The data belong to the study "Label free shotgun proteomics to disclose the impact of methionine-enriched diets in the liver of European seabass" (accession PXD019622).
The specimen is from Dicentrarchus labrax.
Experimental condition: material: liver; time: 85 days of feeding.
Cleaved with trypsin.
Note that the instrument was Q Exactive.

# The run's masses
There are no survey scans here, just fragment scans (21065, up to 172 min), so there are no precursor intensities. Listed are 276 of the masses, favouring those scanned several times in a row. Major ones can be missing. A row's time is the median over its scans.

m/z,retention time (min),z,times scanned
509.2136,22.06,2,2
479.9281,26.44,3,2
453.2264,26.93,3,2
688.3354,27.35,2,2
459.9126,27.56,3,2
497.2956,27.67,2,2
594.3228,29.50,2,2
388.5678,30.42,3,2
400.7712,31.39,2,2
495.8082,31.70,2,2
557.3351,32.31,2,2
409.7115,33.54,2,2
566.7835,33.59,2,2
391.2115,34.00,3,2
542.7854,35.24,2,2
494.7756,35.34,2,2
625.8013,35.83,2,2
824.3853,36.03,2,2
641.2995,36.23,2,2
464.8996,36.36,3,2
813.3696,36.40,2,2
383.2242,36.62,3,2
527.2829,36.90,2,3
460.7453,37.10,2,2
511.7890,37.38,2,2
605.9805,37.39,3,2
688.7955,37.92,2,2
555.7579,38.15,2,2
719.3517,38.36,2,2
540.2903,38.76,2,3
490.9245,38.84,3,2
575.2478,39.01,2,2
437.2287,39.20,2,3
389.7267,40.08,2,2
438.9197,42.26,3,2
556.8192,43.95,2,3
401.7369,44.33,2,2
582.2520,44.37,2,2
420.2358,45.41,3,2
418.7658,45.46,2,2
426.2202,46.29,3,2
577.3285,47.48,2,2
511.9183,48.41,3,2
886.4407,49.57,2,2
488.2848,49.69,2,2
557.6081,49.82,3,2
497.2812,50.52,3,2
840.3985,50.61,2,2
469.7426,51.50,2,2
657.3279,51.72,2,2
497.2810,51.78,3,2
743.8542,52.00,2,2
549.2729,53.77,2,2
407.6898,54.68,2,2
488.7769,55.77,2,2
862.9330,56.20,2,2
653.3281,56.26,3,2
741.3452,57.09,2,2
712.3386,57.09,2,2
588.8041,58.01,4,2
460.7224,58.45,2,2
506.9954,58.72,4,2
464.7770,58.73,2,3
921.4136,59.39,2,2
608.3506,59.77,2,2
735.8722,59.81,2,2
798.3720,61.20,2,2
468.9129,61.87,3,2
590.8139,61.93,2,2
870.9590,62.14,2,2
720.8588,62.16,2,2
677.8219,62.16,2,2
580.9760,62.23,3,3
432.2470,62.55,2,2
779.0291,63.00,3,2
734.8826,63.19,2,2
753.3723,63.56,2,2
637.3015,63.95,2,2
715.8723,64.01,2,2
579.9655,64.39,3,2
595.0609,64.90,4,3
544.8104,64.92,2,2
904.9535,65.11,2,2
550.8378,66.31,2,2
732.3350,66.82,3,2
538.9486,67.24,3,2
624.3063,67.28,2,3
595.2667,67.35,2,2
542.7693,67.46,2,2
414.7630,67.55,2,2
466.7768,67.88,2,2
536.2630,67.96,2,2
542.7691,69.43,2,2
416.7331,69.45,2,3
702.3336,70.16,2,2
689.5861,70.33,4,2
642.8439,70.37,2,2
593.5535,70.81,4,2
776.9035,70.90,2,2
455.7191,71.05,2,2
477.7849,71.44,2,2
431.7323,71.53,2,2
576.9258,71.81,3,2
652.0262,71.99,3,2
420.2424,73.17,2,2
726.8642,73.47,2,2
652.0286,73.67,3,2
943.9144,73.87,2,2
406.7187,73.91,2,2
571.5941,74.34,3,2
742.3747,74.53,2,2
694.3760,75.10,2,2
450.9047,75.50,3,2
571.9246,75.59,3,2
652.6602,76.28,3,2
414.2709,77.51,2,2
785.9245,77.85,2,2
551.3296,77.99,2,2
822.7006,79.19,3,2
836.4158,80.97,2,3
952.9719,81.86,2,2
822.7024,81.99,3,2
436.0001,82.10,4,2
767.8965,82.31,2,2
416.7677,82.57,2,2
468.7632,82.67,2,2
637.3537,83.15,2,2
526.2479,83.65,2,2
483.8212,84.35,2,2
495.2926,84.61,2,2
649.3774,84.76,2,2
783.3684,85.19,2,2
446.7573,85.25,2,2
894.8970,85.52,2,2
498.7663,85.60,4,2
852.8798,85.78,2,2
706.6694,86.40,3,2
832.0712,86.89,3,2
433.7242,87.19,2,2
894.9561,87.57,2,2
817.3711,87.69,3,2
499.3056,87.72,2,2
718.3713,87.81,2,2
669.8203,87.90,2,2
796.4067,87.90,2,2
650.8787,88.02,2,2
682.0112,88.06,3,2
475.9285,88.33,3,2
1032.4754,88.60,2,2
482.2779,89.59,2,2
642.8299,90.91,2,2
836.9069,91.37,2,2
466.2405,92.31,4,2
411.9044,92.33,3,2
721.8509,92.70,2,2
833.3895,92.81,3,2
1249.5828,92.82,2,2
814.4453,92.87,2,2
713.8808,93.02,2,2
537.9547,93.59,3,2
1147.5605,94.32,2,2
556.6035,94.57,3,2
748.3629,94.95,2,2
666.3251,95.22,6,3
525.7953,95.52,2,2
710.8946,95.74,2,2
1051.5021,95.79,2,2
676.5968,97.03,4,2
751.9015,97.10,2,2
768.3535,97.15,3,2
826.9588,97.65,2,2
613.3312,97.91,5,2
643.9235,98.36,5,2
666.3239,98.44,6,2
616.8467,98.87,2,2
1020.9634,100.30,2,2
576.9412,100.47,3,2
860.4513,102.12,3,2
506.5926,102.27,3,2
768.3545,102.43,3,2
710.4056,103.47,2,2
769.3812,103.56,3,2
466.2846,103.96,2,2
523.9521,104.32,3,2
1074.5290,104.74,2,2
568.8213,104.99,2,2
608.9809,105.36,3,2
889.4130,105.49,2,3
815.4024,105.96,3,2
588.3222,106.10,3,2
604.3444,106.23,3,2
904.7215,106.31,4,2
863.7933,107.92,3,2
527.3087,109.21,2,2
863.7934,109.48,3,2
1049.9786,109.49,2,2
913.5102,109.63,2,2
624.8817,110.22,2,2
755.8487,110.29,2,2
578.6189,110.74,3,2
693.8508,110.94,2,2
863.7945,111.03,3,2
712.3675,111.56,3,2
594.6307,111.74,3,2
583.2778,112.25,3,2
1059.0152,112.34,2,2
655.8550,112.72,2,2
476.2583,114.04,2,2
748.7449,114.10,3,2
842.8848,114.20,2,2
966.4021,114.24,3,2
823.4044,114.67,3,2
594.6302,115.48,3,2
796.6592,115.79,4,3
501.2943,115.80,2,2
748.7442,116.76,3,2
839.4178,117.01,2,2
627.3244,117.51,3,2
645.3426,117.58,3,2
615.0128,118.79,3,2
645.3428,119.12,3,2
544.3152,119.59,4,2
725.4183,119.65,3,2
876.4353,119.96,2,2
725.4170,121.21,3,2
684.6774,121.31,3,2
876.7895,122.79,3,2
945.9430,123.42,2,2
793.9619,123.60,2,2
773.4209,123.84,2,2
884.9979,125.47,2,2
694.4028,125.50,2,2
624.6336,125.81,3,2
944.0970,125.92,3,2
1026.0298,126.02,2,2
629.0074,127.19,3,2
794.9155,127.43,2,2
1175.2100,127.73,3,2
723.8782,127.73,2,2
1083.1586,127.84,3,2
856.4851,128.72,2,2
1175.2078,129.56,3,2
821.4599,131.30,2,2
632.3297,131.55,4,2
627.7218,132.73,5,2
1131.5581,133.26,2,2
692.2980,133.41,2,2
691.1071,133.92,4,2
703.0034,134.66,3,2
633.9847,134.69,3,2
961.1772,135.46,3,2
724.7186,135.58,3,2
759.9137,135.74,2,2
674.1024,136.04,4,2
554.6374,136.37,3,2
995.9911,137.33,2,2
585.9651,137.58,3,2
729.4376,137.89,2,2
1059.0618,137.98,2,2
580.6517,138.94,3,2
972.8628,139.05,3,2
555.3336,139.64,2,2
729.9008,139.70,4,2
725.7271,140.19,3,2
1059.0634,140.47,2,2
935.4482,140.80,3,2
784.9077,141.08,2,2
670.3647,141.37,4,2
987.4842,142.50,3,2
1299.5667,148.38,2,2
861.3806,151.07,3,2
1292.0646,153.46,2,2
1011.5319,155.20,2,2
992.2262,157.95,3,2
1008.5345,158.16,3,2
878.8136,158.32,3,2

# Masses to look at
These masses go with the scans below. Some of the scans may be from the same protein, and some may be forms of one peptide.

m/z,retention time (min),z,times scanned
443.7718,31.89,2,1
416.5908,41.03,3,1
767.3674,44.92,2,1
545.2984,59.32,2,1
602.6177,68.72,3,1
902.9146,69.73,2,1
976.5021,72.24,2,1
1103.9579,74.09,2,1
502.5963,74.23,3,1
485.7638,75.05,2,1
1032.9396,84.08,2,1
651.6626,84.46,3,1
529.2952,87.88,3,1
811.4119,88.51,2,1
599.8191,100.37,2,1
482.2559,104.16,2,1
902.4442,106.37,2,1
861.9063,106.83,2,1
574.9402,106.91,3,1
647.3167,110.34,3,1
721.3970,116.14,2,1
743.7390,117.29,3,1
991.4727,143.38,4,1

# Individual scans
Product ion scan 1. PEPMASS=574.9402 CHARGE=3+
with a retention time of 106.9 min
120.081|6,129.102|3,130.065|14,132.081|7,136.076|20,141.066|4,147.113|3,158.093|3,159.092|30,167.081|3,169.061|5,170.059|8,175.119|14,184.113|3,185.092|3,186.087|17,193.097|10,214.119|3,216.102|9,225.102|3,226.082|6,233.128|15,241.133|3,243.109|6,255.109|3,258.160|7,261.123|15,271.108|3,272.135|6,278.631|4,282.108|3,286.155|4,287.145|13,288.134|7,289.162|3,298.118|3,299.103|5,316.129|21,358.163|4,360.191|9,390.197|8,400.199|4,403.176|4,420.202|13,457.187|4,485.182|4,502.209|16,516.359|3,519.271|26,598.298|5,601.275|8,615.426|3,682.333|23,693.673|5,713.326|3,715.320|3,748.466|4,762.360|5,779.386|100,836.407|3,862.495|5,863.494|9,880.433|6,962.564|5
Candidates:
* WEWVNQTPYVMNR, probability 99%
Peak identities:
- 779.386: y6+
- 159.092: Imm-W
- 519.271: y4+
- 682.333: y5+
- 316.129: b2+
- 136.076: Imm-Y
- 502.209: b3+
- 233.128: PY-CO internal
- 261.123: PY internal
- 175.119: y1+
- 420.202: y3+
- 360.191: PYV internal
- 601.275: b4+
- 390.197: y6++
- 288.134: a2+
- 258.160: WV-CO internal
- 243.109: NQ internal
- 272.135: y2-NH3+
- 880.433: y7+
- 762.360: y6-NH3+
- 286.155: WV internal
- 403.176: y3-NH3+
- 400.199: WVN internal
- 289.162: y2+
- 158.093: y1-NH3+
- 214.119: VN internal
- 715.320: b5+
- 298.118: b2-H2O+

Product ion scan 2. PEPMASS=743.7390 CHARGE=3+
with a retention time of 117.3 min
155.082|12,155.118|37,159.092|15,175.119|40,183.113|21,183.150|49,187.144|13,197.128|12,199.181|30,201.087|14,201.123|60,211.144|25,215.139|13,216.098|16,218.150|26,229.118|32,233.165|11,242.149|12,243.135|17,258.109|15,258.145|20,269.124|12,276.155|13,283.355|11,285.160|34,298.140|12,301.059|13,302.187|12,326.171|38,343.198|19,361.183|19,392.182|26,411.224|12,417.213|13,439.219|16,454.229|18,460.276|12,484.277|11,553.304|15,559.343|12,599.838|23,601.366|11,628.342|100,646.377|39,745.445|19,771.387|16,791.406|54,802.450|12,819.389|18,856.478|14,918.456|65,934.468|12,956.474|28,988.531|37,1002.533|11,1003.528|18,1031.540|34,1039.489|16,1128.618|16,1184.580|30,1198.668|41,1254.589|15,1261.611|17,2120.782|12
Candidates:
* IFGEKDEVIPLDQVSVLEAK, probability 90%
Peak identities:
- 918.456: b8+
- 201.123: y2-NH3+
- 1198.668: y11+
- 646.377: y6+
- 326.171: PLD internal
- 988.531: y9+
- 1031.540: b9+
- 218.150: y2+
- 599.838: y11++
- 745.445: y7+
- 819.389: b7+
- 454.229: PLDQ internal
- 856.478: y8-NH3+
- 460.276: y4+
- 559.343: y5+
- 233.165: a2+

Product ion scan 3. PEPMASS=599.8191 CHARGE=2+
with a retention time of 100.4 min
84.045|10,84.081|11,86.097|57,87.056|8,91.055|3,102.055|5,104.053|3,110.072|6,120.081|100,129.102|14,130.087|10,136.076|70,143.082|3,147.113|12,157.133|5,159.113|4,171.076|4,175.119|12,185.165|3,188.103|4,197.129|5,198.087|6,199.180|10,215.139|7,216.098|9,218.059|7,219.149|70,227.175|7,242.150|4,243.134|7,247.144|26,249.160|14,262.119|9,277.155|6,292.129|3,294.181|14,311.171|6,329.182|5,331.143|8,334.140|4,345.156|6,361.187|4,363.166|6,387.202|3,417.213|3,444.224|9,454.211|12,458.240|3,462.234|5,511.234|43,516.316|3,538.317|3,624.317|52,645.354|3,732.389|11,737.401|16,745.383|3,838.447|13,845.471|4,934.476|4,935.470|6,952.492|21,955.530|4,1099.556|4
Candidates:
* VFNTIIGC[+57.0215]FK, probability 99%
Peak identities:
- 120.081: Imm-F
- 219.149: a2+
- 86.097: Imm-L/I
- 624.317: y5+
- 511.234: y4+
- 247.144: b2+
- 952.492: y8+
- 737.401: y6+
- 129.102: y1-H2O+
- 294.181: y2+
- 838.447: y7+
- 454.211: y3+
- 147.113: y1+
- 84.081: Imm-K-NH3
- 199.180: II-CO internal
- 130.087: y1-NH3+
- 262.119: FN internal
- 444.224: b4-H2O+
- 216.098: NT internal
- 331.143: IGC[+57.0215] internal
- 87.056: Imm-N
- 215.139: TI internal
- 218.059: GC[+57.0215] internal
- 227.175: II internal
- 311.171: NTI-H2O internal
- 345.156: FNT-H2O internal
- 198.087: NT-H2O internal
- 363.166: FNT internal
- 935.470: y8-NH3+
- 277.155: y2-NH3+
- 197.129: TI-H2O internal
- 329.182: NTI internal
- 462.234: b4+
- 361.187: b3+
- 188.103: NT-CO internal
- 1099.556: y9+
- 934.476: y8-H2O+

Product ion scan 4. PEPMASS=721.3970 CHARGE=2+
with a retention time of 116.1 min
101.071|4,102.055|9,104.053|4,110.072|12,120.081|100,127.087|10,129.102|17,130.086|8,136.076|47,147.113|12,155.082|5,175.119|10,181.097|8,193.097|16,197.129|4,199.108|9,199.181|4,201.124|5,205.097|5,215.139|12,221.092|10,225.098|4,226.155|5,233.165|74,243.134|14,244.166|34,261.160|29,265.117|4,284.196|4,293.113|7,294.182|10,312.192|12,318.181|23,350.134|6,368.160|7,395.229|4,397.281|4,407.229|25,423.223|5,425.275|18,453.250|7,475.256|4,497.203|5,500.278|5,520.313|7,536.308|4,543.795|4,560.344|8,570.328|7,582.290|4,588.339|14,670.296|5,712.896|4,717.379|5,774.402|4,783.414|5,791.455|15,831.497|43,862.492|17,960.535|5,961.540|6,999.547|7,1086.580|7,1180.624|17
Candidates:
* LFGYEPTILYPK via the M+1 peak, probability 90%
Peak identities:
- 120.081: Imm-F
- 233.165: a2+
- 136.076: Imm-Y
- 831.497: y7+
- 244.166: y2+
- 261.160: b2+
- 407.229: y3+
- 318.181: b3+
- 425.275: PTIL internal
- 129.102: y1-H2O+
- 1180.624: y10+
- 193.097: GY-CO internal
- 588.339: PTILY internal
- 215.139: TI internal
- 147.113: y1+
- 312.192: PTI internal
- 221.092: GY internal
- 294.182: PTI-H2O internal
- 102.055: Imm-E
- 199.108: PT internal
- 181.097: PT-H2O internal
- 130.086: y1-NH3+
- 293.113: YE internal
- 368.160: FGY internal
- 520.313: y4+
- 350.134: GYE internal
- 961.540: y8+ isotope
- 497.203: FGYE internal
- 960.535: y8+
- 205.097: FG internal
- 226.155: y2-H2O+
- 197.129: TI-H2O internal
- 265.117: YE-CO internal
Probably mixed in: ELLSHAGFWLLR (2+), giving y1+ 175.119, b2+ 243.134, y6+ 791.455, y7+ 862.492, y8+ 999.547, y9+ 1086.580

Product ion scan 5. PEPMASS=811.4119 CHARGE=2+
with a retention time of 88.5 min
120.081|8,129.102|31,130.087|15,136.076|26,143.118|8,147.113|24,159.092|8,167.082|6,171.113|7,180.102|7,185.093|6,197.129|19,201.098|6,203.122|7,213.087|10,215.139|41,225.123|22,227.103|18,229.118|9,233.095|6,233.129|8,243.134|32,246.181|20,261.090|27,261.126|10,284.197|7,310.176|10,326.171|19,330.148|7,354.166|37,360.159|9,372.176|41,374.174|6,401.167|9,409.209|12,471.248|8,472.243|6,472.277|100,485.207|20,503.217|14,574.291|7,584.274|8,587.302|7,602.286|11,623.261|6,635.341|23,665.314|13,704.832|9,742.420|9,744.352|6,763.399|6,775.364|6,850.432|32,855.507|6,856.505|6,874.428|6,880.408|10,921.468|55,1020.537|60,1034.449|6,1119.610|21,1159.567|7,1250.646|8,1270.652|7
Candidates:
* ELEMVVASQYPEVK, probability 99%
Peak identities:
- 472.277: y4+
- 1020.537: y9+
- 921.468: y8+
- 215.139: a2+
- 372.176: b3+
- 354.166: b3-H2O+
- 850.432: y7+
- 243.134: b2+
- 129.102: y1-H2O+
- 261.090: EM internal
- 136.076: Imm-Y
- 147.113: y1+
- 635.341: y5+
- 225.123: b2-H2O+
- 1119.610: y10+
- 246.181: y2+
- 485.207: b4-H2O+
- 326.171: PEV internal
- 227.103: PE internal
- 130.087: y1-NH3+
- 503.217: b4+
- 602.286: b5+
- 261.126: YP internal
- 229.118: EV internal
- 360.159: EMV internal
- 584.274: b5-H2O+
- 1250.646: y11+
- 143.118: VA-CO internal
- 233.129: YP-CO internal
- 574.291: a5+
- 171.113: VA internal
- 374.174: LEM internal
- 763.399: y6+
- 233.095: EM-CO internal

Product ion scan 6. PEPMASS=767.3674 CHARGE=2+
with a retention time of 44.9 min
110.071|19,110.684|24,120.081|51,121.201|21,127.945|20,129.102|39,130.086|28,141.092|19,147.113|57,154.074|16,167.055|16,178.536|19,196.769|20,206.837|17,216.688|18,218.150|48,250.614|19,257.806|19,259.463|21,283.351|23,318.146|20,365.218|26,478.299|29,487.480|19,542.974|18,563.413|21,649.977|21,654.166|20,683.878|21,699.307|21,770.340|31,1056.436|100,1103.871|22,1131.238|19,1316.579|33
Candidates:
* [-17.0265]-QRESNTAGNDIFAK, probability 90%
Peak identities:
- 1056.436: b10+
- 147.113: y1+
- 120.081: Imm-F
- 218.150: y2+
- 129.102: y1-H2O+
- 1316.579: b12+
- 770.340: b7+
- 478.299: y4+
- 130.086: y1-NH3+
- 365.218: y3+
- 699.307: b6+

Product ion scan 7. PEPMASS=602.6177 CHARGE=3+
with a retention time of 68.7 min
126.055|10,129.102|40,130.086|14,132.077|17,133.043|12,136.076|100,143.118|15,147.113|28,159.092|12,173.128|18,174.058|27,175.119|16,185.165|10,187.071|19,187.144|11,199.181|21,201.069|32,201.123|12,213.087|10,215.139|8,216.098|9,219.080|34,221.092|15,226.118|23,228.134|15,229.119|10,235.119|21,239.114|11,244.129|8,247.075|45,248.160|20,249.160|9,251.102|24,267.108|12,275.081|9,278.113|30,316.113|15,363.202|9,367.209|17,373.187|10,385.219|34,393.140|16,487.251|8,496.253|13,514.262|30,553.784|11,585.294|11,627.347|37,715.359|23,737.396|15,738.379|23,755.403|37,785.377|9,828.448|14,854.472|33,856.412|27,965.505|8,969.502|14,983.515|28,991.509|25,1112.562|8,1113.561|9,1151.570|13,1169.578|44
Candidates:
* MDYGGLGEEVQIEHTK, probability 99%
Peak identities:
- 136.076: Imm-Y
- 247.075: b2+
- 1169.578: y10+
- 129.102: y1-H2O+
- 755.403: y6+
- 627.347: y5+
- 219.080: a2+
- 385.219: y3+
- 854.472: y7+
- 278.113: YGG internal
- 514.262: y4+
- 983.515: y8+
- 147.113: y1+
- 738.379: y6-NH3+
- 248.160: y2+
- 187.071: GE internal
- 367.209: y3-H2O+
- 393.140: DYGG internal
- 221.092: YG internal
- 228.134: VQ internal
- 316.113: GEE internal
- 737.396: y6-H2O+
- 130.086: y1-NH3+
- 496.253: y4-H2O+
- 1151.570: y10-H2O+
- 267.108: EH internal
- 201.123: EV-CO internal
- 239.114: HT internal
- 585.294: y10++
- 229.119: EV internal
- 1113.561: y9+ isotope
- 1112.562: y9+
- 965.505: y8-H2O+
Probably mixed in: LTYILDGGPEK (2+), giving b2+ 215.139, y5+ 487.251, y7+ 715.359, y8+ 828.448, y9+ 991.509

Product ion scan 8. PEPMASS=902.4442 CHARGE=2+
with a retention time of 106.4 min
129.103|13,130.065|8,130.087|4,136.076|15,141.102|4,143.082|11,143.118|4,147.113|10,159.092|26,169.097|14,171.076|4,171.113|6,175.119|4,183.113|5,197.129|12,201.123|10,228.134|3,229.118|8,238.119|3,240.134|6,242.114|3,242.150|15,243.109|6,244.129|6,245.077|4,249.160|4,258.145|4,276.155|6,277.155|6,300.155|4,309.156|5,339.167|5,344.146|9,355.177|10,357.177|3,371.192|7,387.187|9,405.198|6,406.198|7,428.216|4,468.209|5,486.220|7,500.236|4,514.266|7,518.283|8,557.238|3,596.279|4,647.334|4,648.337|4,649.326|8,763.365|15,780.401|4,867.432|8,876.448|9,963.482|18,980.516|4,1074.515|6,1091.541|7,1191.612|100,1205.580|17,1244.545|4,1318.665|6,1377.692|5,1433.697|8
Candidates: not identified

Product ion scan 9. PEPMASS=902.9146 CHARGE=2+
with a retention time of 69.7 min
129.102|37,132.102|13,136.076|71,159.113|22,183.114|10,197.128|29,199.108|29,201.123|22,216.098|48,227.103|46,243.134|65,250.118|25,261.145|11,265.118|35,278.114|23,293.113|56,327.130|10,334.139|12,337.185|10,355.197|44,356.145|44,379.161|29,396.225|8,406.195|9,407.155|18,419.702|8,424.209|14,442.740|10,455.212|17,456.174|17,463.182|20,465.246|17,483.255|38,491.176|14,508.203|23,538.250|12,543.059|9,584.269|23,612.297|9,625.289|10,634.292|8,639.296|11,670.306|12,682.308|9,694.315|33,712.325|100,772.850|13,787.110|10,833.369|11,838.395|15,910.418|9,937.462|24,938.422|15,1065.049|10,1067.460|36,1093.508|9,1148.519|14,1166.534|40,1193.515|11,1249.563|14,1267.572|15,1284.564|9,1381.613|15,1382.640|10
Candidates:
* GGDPEKQPEEVTNYEI, probability 99%
Peak identities:
- 712.325: b7+
- 136.076: Imm-Y
- 243.134: y2-H2O+
- 293.113: YE internal
- 216.098: TN internal
- 227.103: PE internal
- 355.197: PEK internal
- 356.145: PEE internal
- 1166.534: b11+
- 483.255: PEKQ internal
- 1067.460: b10+
- 265.118: YE-CO internal
- 694.315: b7-H2O+
- 199.108: PE-CO internal
- 379.161: TNY internal
- 250.118: NY-CO internal
- 508.203: TNYE internal
- 278.114: NY internal
- 584.269: b6+
- 201.123: VT internal
- 407.155: NYE internal
- 455.212: PEEV internal
- 456.174: b5+
- 1267.572: b12+
- 1381.613: b13+
- 938.422: b9+
- 1249.563: b12-H2O+
- 424.209: y3+
- 1148.519: b11-H2O+
- 132.102: y1+
- 772.850: b14++
- 670.306: PEEVTN internal
- 538.250: y4+
- 261.145: y2+
- 639.296: y5+
- 625.289: b12-H2O++
- 337.185: PEK-H2O internal
- 183.114: VT-H2O internal
- 327.130: b4+
- 682.308: b13-H2O++
- 1093.508: y9+
- 406.195: y3-H2O+
- 634.292: b12++

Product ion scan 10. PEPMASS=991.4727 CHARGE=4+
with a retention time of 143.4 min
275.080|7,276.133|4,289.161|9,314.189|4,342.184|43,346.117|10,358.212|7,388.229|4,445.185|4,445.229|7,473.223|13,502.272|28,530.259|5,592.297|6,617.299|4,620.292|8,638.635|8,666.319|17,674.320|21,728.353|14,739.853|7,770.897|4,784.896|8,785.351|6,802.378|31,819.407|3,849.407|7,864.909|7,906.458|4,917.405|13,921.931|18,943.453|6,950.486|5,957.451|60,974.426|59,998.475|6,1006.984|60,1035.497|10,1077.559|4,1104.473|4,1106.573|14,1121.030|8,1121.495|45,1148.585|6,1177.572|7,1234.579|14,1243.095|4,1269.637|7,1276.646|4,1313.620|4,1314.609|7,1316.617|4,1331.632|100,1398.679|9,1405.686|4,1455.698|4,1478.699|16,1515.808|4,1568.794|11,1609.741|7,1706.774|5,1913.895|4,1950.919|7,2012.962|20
Candidates:
* VFITHGGTHGVYEGIC[+57.0215]NAVPMLMFPLFGDQGDNVNR, probability 99%
Peak identities:
- 1331.632: y12+
- 1006.984: b19++
- 957.451: b18++
- 974.426: y9+
- 1121.495: y10+
- 342.184: PML internal
- 802.378: y7+
- 502.272: y4+
- 674.320: y6+
- 2012.962: b19+
- 921.931: b17++
- 666.319: y12++
- 1478.699: y13+
- 1234.579: y11+
- 728.353: b14++
- 1106.573: b11+
- 473.223: PMLM internal
- 917.405: y8+
- 1568.794: b15+
- 346.117: C[+57.0215]NA internal
- 1398.679: b13+
- 289.161: y2+
- 620.292: PMLMF internal
- 1121.030: b21++
- 784.896: b15++
- 638.635: b18+++
- 1609.741: y14+
- 1950.919: y17+
- 1314.609: y12-NH3+
- 358.212: FPL internal
- 864.909: b16++
- 739.853: y13++
- 275.080: C[+57.0215]N internal
- 1177.572: b22++
- 1269.637: b12+
- 785.351: y7-NH3+
- 998.475: b19-NH3++
- 950.486: b9+
- 530.259: PLFGD internal
- 1313.620: y12-H2O+
- 617.299: y5+
- 1316.617: b24++
- 1913.895: b18+
- 388.229: y3+
- 1243.095: b23++
- 1455.698: b14+
- 445.185: GIC[+57.0215]N internal
- 1104.473: y10-NH3+

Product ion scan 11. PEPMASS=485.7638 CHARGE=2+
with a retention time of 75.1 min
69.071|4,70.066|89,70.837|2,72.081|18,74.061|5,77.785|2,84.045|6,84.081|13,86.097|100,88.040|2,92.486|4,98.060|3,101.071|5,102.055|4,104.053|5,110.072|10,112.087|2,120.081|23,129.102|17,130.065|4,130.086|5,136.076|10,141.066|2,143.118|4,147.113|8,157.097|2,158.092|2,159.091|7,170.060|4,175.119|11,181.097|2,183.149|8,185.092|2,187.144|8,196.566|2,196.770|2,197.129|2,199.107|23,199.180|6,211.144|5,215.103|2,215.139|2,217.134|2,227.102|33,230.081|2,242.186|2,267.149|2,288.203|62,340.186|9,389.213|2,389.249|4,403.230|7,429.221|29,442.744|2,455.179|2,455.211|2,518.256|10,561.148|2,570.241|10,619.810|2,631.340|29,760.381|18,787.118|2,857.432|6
Candidates:
* IPELDDLR, probability 99%
Peak identities:
- 86.097: Imm-L/I
- 70.066: Imm-P
- 288.203: y2+
- 227.102: PE internal
- 631.340: y5+
- 429.221: y7++
- 199.107: PE-CO internal
- 760.381: y6+
- 175.119: y1+
- 518.256: y4+
- 570.241: PELDD internal
- 340.186: b3+
- 183.149: a2+
- 403.230: y3+
- 84.045: Imm-E-H2O
- 857.432: y7+
- 211.144: b2+
- 102.055: Imm-E
- 112.087: Imm-R-NH3
- 158.092: y1-NH3+
- 455.211: PELD internal
- 88.040: Imm-D

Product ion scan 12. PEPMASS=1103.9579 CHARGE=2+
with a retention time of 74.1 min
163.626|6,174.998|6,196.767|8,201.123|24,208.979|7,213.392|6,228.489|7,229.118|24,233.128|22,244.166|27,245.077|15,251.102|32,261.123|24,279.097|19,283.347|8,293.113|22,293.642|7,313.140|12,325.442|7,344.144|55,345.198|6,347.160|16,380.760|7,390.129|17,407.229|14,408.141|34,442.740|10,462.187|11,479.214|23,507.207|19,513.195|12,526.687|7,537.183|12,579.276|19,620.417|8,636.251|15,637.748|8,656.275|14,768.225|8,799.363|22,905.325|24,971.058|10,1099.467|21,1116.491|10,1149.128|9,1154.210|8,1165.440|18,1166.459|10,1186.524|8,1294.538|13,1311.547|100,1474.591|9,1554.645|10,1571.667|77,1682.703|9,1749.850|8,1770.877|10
Candidates:
* VEDYEPYPDNGEGYGDYPK, probability 99%
Peak identities:
- 1311.547: y12+
- 1571.667: y14+
- 344.144: b3+
- 408.141: EDY internal
- 251.102: DY-CO internal
- 244.166: y2+
- 229.118: b2+
- 261.123: PY internal
- 201.123: a2+
- 479.214: a4+
- 293.113: YE internal
- 799.363: y7+
- 233.128: PY-CO internal
- 1099.467: y10+
- 279.097: DY internal
- 507.207: b4+
- 579.276: y5+
- 390.129: EDY-H2O internal
- 245.077: ED internal
- 636.251: b5+
- 407.229: y3+
- 656.275: y12++
- 513.195: PDNGE internal
- 537.183: EDYE internal
- 1554.645: y14-NH3+
- 1682.703: y15-H2O+

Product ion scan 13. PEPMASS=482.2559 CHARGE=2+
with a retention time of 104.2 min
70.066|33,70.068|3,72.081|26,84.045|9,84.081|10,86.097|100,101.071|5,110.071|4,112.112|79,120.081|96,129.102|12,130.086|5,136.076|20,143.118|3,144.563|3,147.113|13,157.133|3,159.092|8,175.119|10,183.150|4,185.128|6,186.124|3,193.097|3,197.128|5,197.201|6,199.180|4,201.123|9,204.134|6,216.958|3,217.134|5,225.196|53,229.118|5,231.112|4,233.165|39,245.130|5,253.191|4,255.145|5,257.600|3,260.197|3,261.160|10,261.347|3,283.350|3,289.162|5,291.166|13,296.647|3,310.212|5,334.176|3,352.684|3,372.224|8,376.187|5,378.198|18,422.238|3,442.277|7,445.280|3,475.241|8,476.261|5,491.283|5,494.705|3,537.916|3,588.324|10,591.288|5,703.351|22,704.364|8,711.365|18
Candidates:
* FLDLWNR, probability 95%
Peak identities:
- 86.097: Imm-L/I
- 120.081: Imm-F
- 233.165: a2+
- 703.351: y5+
- 588.324: y4+
- 175.119: y1+
- 261.160: b2+
- 159.092: Imm-W
- 475.241: y3+
- 376.187: b3+
- 289.162: y2+

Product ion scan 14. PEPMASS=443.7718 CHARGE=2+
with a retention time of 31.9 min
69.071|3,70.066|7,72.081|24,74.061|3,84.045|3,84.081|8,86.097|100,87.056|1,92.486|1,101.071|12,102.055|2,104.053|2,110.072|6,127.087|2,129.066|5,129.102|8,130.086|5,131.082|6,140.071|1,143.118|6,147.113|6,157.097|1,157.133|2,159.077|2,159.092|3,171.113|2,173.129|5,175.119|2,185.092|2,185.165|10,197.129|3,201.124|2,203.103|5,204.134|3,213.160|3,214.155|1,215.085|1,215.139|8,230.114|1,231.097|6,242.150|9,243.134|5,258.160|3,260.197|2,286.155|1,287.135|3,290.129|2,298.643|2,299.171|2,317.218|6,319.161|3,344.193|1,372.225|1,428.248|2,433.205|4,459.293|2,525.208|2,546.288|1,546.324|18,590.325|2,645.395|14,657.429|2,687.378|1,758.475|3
Candidates:
* GAIVTQGLK, probability 85%
Peak identities:
- 86.097: Imm-L/I
- 72.081: Imm-V
- 546.324: y5+
- 645.395: y6+
- 101.071: a2+
- 185.165: IV-CO internal
- 242.150: b3+
- 129.102: y1-H2O+
- 84.081: Imm-K-NH3
- 147.113: y1+
- 317.218: y3+
- 143.118: GL-CO internal
- 173.129: VT-CO internal
- 129.066: b2+
- 130.086: y1-NH3+
- 213.160: IV internal
- 74.061: Imm-T
- 84.045: Imm-Q-NH3
- 287.135: TQG internal
- 758.475: y7+
- 201.124: VT internal
- 428.248: y4-NH3+
- 299.171: QGL internal
- 171.113: GL internal
- 260.197: y2+
- 230.114: TQ internal
- 214.155: a3+

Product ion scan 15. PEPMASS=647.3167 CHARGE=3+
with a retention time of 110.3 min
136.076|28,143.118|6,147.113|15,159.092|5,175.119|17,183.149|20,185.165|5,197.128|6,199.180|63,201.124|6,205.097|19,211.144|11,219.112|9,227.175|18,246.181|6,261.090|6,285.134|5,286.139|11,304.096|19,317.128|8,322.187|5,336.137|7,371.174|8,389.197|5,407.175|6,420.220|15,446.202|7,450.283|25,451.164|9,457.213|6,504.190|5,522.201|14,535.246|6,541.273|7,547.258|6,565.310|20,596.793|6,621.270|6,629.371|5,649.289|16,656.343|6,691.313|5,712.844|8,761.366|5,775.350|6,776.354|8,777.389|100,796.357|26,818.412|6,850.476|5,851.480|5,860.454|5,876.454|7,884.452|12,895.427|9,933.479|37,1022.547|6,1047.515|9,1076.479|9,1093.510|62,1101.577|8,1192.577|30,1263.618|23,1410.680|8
Candidates:
* ILDGMFAVC[+57.0215]GVPDDKFR, probability 99%
Peak identities:
- 777.389: y6+
- 199.180: a2+
- 1093.510: y9+
- 933.479: y8+
- 1192.577: y10+
- 450.283: y3+
- 1263.618: y11+
- 565.310: y4+
- 304.096: DGM internal
- 227.175: b2+
- 175.119: y1+
- 286.139: LDG internal
- 219.112: FA internal
- 451.164: DGMF internal
- 1076.479: y9-NH3+
- 317.128: VC[+57.0215]G internal
- 1410.680: y12+
- 876.454: y7+
- 336.137: GMF internal
- 547.258: y9++
- 197.128: VP internal
- 596.793: y10++
- 407.175: GMFA internal
- 389.197: y6++
- 322.187: y2+

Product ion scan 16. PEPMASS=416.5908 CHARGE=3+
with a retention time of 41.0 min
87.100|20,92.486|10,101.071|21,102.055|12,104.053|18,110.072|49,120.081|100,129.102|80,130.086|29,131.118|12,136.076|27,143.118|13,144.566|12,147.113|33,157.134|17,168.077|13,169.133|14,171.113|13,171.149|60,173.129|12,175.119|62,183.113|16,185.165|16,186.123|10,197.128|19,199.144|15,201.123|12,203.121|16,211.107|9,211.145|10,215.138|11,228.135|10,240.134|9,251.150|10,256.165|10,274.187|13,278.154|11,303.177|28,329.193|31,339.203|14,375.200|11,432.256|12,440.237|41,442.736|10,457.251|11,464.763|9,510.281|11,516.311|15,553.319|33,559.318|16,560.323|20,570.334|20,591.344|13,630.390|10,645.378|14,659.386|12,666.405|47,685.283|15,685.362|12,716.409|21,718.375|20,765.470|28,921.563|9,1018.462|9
Candidates:
* VVQGVVLIHGAR, probability 99%
Peak identities:
- 175.119: y1+
- 171.149: a2+
- 110.072: Imm-H
- 666.405: y6+
- 440.237: y4+
- 553.319: y5+
- 303.177: y3+
- 765.470: y7+
- 101.071: Imm-Q
- 199.144: b2+
- 256.165: GVV internal
- 921.563: y9+

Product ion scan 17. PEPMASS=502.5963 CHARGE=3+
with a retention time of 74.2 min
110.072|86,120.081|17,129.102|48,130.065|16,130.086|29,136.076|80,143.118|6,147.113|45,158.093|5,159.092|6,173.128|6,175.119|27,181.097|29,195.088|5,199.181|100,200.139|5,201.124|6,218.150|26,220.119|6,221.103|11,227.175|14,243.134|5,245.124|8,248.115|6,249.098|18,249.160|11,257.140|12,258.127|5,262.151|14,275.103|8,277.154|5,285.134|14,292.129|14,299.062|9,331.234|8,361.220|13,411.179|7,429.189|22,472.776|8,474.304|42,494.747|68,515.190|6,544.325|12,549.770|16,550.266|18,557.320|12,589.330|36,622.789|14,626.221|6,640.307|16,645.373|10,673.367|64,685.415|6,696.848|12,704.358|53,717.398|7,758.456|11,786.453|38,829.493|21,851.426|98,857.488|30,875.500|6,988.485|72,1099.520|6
Candidates:
* IIYQHFDDLVSR, probability 99%
Peak identities:
- 199.181: a2+
- 851.426: y7+
- 110.072: Imm-H
- 136.076: Imm-Y
- 988.485: y8+
- 494.747: y8++
- 704.358: y6+
- 474.304: y4+
- 589.330: y5+
- 175.119: y1+
- 429.189: YQH internal
- 550.266: y9-NH3++
- 120.081: Imm-F
- 549.770: y9-H2O++
- 640.307: y10++
- 227.175: b2+
- 285.134: HF internal
- 292.129: YQ internal
- 262.151: y2+
- 361.220: y3+
- 257.140: HF-CO internal
- 696.848: y11++
- 249.160: IY-CO internal
- 245.124: y2-NH3+
- 1099.520: y9-NH3+
- 515.190: HFDD internal
- 277.154: IY internal
- 158.093: y1-NH3+

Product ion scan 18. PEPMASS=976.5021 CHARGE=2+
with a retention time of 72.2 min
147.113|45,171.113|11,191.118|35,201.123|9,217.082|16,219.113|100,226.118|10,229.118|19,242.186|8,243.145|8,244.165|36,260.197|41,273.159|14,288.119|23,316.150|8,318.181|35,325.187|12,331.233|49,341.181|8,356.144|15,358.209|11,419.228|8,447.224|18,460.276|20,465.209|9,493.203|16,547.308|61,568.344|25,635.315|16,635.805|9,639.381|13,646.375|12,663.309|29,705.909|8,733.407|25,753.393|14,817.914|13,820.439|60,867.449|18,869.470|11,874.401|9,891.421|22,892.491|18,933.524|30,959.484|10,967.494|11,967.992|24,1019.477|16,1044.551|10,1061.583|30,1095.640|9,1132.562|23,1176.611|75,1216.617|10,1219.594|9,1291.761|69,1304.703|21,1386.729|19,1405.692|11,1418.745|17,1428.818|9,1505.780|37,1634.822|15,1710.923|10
Candidates:
* FAVESNKDQLSSVSEALK, probability 99%
Peak identities:
- 219.113: b2+
- 1176.611: y11+
- 547.308: y5+
- 820.439: y8+
- 331.233: y3+
- 147.113: y1+
- 260.197: y2+
- 1505.780: y14+
- 191.118: a2+
- 318.181: b3+
- 1061.583: y10+
- 933.524: y9+
- 733.407: y7+
- 967.992: p-NH3++
- 288.119: SEA internal
- 1132.562: b10+
- 891.421: b8+
- 1304.703: y12+
- 460.276: y4+
- 229.118: VE internal
- 867.449: y16++
- 447.224: b4+
- 1418.745: y13+
- 1019.477: b9+
- 217.082: ES internal
- 1634.822: y15+
- 753.393: y14++
- 817.914: y15++
- 646.375: y6+
- 967.494: p-H2O++
- 1405.692: b13+
- 171.113: AV internal
- 1044.551: y10-NH3+
- 874.401: b8-NH3+
- 1219.594: b11+
- 201.123: LS internal
- 419.228: a4+
- 316.150: VES internal
- 242.186: y2-H2O+
- 243.145: NK internal

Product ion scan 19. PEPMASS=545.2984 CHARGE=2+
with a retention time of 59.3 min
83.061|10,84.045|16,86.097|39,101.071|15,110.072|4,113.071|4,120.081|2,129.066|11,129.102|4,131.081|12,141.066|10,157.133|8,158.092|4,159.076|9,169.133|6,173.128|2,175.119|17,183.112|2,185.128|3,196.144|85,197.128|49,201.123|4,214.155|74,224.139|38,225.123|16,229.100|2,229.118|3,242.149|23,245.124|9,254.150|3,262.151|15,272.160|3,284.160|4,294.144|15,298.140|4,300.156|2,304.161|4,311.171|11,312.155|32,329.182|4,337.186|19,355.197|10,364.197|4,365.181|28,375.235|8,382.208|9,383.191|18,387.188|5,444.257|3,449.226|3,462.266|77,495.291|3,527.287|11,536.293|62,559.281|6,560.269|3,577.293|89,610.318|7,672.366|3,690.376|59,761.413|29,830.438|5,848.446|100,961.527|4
Candidates:
* QLSALDSISR, probability 99%
Peak identities:
- 848.446: y8+
- 577.293: y5+
- 462.266: y4+
- 214.155: a2+
- 536.293: p-H2O++
- 690.376: y6+
- 86.097: Imm-L/I
- 224.139: b2-H2O+
- 312.155: b3-NH3+
- 761.413: y7+
- 242.149: b2+
- 383.191: b4-NH3+
- 175.119: y1+
- 225.123: b2-NH3+
- 84.045: Imm-Q-NH3
- 262.151: y2+
- 101.071: a1+
- 131.081: SA-CO internal
- 311.171: b3-H2O+
- 141.066: SA-H2O internal
- 245.124: y2-NH3+
- 382.208: b4-H2O+
- 159.076: SA internal
- 375.235: y3+
- 157.133: AL-CO internal
- 610.318: b6-H2O+
- 559.281: y5-H2O+
- 387.188: SALD internal
- 830.438: y8-H2O+
- 329.182: b3+
- 961.527: y9+
- 201.123: LS internal
- 158.092: y1-NH3+
- 672.366: y6-H2O+
- 229.118: LD internal
- 444.257: y4-H2O+
- 495.291: b5-H2O+
- 185.128: AL internal
- 254.150: LSA-H2O internal
- 560.269: y5-NH3+
- 272.160: LSA internal
- 300.156: ALD internal
- 183.112: LS-H2O internal
- 173.128: LS-CO internal

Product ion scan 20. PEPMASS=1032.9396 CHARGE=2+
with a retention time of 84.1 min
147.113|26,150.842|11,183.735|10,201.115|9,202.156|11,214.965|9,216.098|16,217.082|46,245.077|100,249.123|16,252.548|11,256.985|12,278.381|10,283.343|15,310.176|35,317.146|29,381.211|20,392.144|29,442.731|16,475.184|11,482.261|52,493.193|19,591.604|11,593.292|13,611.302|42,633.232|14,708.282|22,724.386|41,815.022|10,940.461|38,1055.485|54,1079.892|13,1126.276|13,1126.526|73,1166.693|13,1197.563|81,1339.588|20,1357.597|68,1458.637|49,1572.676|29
Candidates:
* DEFTNTC[+57.0215]AADSEIETAYK, probability 99%
Peak identities:
- 245.077: b2+
- 1197.563: y11+
- 1126.526: y10+
- 1357.597: y12+
- 1055.485: y9+
- 482.261: y4+
- 1458.637: y13+
- 217.082: a2+
- 611.302: y5+
- 724.386: y6+
- 940.461: y8+
- 310.176: y2+
- 317.146: TNT internal
- 392.144: b3+
- 1572.676: y14+
- 147.113: y1+
- 708.282: b6+
- 381.211: y3+
- 1339.588: y12-H2O+
- 493.193: b4+
- 216.098: TN internal
- 249.123: FT internal
- 593.292: y5-H2O+
- 475.184: b4-H2O+

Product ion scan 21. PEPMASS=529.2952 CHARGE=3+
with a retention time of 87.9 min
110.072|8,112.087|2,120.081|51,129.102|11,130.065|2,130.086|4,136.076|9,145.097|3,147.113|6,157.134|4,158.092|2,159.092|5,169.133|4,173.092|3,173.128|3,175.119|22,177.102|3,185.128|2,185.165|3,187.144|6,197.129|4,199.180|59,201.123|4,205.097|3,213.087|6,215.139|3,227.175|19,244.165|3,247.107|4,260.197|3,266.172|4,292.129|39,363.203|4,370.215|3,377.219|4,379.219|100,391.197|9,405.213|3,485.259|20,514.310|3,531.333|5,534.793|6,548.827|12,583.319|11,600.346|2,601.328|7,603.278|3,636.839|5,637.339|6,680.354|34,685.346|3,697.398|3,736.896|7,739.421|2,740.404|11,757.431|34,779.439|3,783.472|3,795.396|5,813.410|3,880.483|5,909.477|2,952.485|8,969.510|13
Candidates:
* ILSGFVPDPESLRR, probability 99%
Peak identities:
- 379.219: y6++
- 199.180: a2+
- 120.081: Imm-F
- 292.129: SGF internal
- 680.354: y12++
- 757.431: y6+
- 175.119: y1+
- 485.259: y8++
- 227.175: b2+
- 969.510: y8+
- 740.404: y6-NH3+
- 583.319: PESLR internal
- 391.197: SGFV internal
- 952.485: y8-NH3+
- 736.896: y13++
- 534.793: y9++
- 637.339: y11++ isotope
- 213.087: PD internal
- 636.839: y11++
- 531.333: y4+
- 201.123: LS internal
- 197.129: VP internal
- 266.172: y4++
- 169.133: VP-CO internal
- 173.128: LS-CO internal
- 177.102: GF-CO internal
- 205.097: GF internal
- 514.310: y4-NH3+
- 405.213: LSGF internal
- 370.215: y6-H2O++
- 112.087: Imm-R-NH3
- 739.421: y6-H2O+
- 158.092: y1-NH3+

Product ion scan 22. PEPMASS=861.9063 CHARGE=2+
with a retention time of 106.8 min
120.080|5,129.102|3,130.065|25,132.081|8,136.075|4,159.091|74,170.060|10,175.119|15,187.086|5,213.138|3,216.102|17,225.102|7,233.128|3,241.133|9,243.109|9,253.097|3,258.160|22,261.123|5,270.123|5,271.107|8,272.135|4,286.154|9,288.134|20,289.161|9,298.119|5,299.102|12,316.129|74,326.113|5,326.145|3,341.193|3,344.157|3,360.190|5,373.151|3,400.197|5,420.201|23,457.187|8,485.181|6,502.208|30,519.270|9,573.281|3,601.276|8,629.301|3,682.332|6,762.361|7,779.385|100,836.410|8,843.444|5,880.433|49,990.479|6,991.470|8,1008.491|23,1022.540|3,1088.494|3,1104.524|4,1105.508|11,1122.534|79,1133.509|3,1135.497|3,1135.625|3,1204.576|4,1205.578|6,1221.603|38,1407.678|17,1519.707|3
The same neutral mass as scan 1, in a different charge state and at about the same time. Recurring here: scan 1's b4+, y1+, y2+, y3+, y4+, y5+, y6+ and y7+.
Candidates:
* WEWVNQTPYVMNR, probability 99%
Peak identities:
- 779.385: y6+
- 1122.534: y9+
- 316.129: b2+
- 159.091: Imm-W
- 880.433: y7+
- 1221.603: y10+
- 502.208: b3+
- 1008.491: y8+
- 420.201: y3+
- 258.160: WV-CO internal
- 288.134: a2+
- 1407.678: y11+
- 175.119: y1+
- 1105.508: y9-NH3+
- 243.109: NQ internal
- 519.270: y4+
- 286.154: WV internal
- 289.161: y2+
- 991.470: y8-NH3+
- 601.276: b4+
- 762.361: y6-NH3+
- 1205.578: y10-NH3+ isotope
- 682.332: y5+
- 990.479: y8-H2O+
- 400.197: WVN internal
- 360.190: PYV internal
- 298.119: b2-H2O+
- 261.123: PY internal
- 272.135: y2-NH3+
- 1204.576: y10-NH3+
- 1104.524: y9-H2O+
- 136.075: Imm-Y
- 344.157: NQT internal
- 233.128: PY-CO internal
- 573.281: a4+
- 326.145: NQT-H2O internal
- 1519.707: y12-NH3+

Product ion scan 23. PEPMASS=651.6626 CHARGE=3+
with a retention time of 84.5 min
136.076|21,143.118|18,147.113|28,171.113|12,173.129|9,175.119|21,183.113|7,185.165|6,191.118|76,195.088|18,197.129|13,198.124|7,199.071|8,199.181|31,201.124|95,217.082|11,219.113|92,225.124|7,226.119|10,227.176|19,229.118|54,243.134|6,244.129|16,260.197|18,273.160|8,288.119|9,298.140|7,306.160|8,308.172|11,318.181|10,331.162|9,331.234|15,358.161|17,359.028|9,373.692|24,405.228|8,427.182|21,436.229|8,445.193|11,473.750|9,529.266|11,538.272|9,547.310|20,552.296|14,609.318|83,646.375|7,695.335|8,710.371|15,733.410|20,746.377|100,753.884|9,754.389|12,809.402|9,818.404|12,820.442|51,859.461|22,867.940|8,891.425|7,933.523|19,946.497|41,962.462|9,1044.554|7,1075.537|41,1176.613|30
Compared with scan 18, this peptide measures about 0.98 Da heavier. The peaks in common include that scan's y2+, y3+, y5+, y6+, y7+, y8+, y9+ and y11+. Shifted by that mass, divided by the ion's charge: that scan's y14++ to 753.884, y15++ to 818.404, y16++ to 867.940.
Candidates:
* FAVESN[+0.9840]KDQLSSVSEALK, probability 95%
Peak identities:
- 219.113: b2+
- 191.118: a2+
- 820.442: y8+
- 1176.613: y11+
- 147.113: y1+
- 733.410: y7+
- 547.310: y5+
- 933.523: y9+
- 260.197: y2+
- 710.371: y13++
- 331.234: y3+
- 754.389: y14++ isotope
- 818.404: y15++
- 318.181: b3+
- 288.119: SEA internal
- 809.402: y15-H2O++
- 753.884: y14++
- 331.162: SN[+0.9840]K internal
- 695.335: b13-NH3++
- 867.940: y16++
- 646.375: y6+
- 1044.554: y10-NH3+

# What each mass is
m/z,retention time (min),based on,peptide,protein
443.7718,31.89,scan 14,GAIVTQGLK,Alpha-2-macroglobulin (A0A8P4G730)
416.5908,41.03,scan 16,VVQGVVLIHGAR,acsl1a
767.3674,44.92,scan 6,[-17.0265]-QRESNTAGNDIFAK,clic5b
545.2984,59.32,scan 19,QLSALDSISR,C-type lectin domain-containing protein (A0A8P4KMY6)
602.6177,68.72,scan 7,MDYGGLGEEVQIEHTK,Carboxymethylenebutenolidase homolog (A0A8C4I0F4)
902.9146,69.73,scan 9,GGDPEKQPEEVTNYEI,"NADH dehydrogenase [ubiquinone] 1 beta subcomplex subunit 8, mitochondrial (A0A8P4FUX1)"
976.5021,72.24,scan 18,FAVESNKDQLSSVSEALK,C-type lectin domain-containing protein (A0A8P4KMY6)
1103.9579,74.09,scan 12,VEDYEPYPDNGEGYGDYPK,"NADH dehydrogenase [ubiquinone] 1 beta subcomplex subunit 8, mitochondrial (A0A8P4FUX1)"
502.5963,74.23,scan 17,IIYQHFDDLVSR,UDP-glucuronosyltransferase (A0A8C4HYC9)
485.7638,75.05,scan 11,IPELDDLR,acsl1a
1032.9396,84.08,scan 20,DEFTNTC[+57.0215]AADSEIETAYK,clic5b
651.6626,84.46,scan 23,FAVESN[+0.9840]KDQLSSVSEALK,C-type lectin domain-containing protein (A0A8P4KMY6)
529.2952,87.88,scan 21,ILSGFVPDPESLRR,Alpha-2-macroglobulin (A0A8P4G730)
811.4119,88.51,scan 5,ELEMVVASQYPEVK,ncln
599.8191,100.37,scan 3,VFNTIIGC[+57.0215]FK,hars
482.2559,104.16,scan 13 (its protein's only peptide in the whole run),FLDLWNR,dcun1d2a (rests on one peptide)
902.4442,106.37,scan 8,unlabelled,-
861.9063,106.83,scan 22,WEWVNQTPYVMNR,C-type lectin domain-containing protein (A0A8P4KMY6)
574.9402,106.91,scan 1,WEWVNQTPYVMNR,C-type lectin domain-containing protein (A0A8P4KMY6)
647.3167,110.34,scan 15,ILDGMFAVC[+57.0215]GVPDDKFR,hars
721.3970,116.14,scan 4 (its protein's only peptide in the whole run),LFGYEPTILYPK via the M+1 peak,APOA1BP (rests on one peptide)
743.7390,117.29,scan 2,IFGEKDEVIPLDQVSVLEAK,Carboxymethylenebutenolidase homolog (A0A8C4I0F4)
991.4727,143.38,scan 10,VFITHGGTHGVYEGIC[+57.0215]NAVPMLMFPLFGDQGDNVNR,UDP-glucuronosyltransferase (A0A8C4HYC9)

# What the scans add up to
- Scans 1, 18, 19, 22 and 23: 3 peptides of C-type lectin domain-containing protein (LOC127359033, A0A8P4KMY6). These scans cover residues 96-123 and 214-226 of its 278 residues.
- Scans 2 and 7: 2 peptides of Carboxymethylenebutenolidase homolog (A0A8C4I0F4). These scans cover residues 16-31 and 174-193 of its 299 residues.
- Scans 3 and 15: 2 peptides of histidine--tRNA ligase (hars, A0A8C4DQZ0). These scans cover residues 76-85 and 216-232 of its 515 residues.
- Scans 6 and 20: 2 peptides of Chloride intracellular channel protein (clic5b, A0A8P4KMX3). These scans cover residues 282-295 and 399-416 of its 424 residues.
- Scans 9 and 12: 2 peptides of NADH dehydrogenase [ubiquinone] 1 beta subcomplex subunit 8, mitochondrial (A0A8P4FUX1). These scans cover residues 70-88 and 182-197 of its 197 residues.
- Scans 10 and 17: 2 peptides of UDP-glucuronosyltransferase (LOC127365858, A0A8C4HYC9). These scans cover residues 224-235 and 367-402 of its 528 residues.
- Scans 11 and 16: 2 peptides of Arachidonate--CoA ligase (acsl1a, A0A8C4E426). These scans cover residues 12-19 and 341-352 of its 712 residues.
- Scans 14 and 21: 2 peptides of Alpha-2-macroglobulin (LOC127362165, A0A8P4G730). These scans cover residues 513-521 and 1374-1387 of its 1460 residues.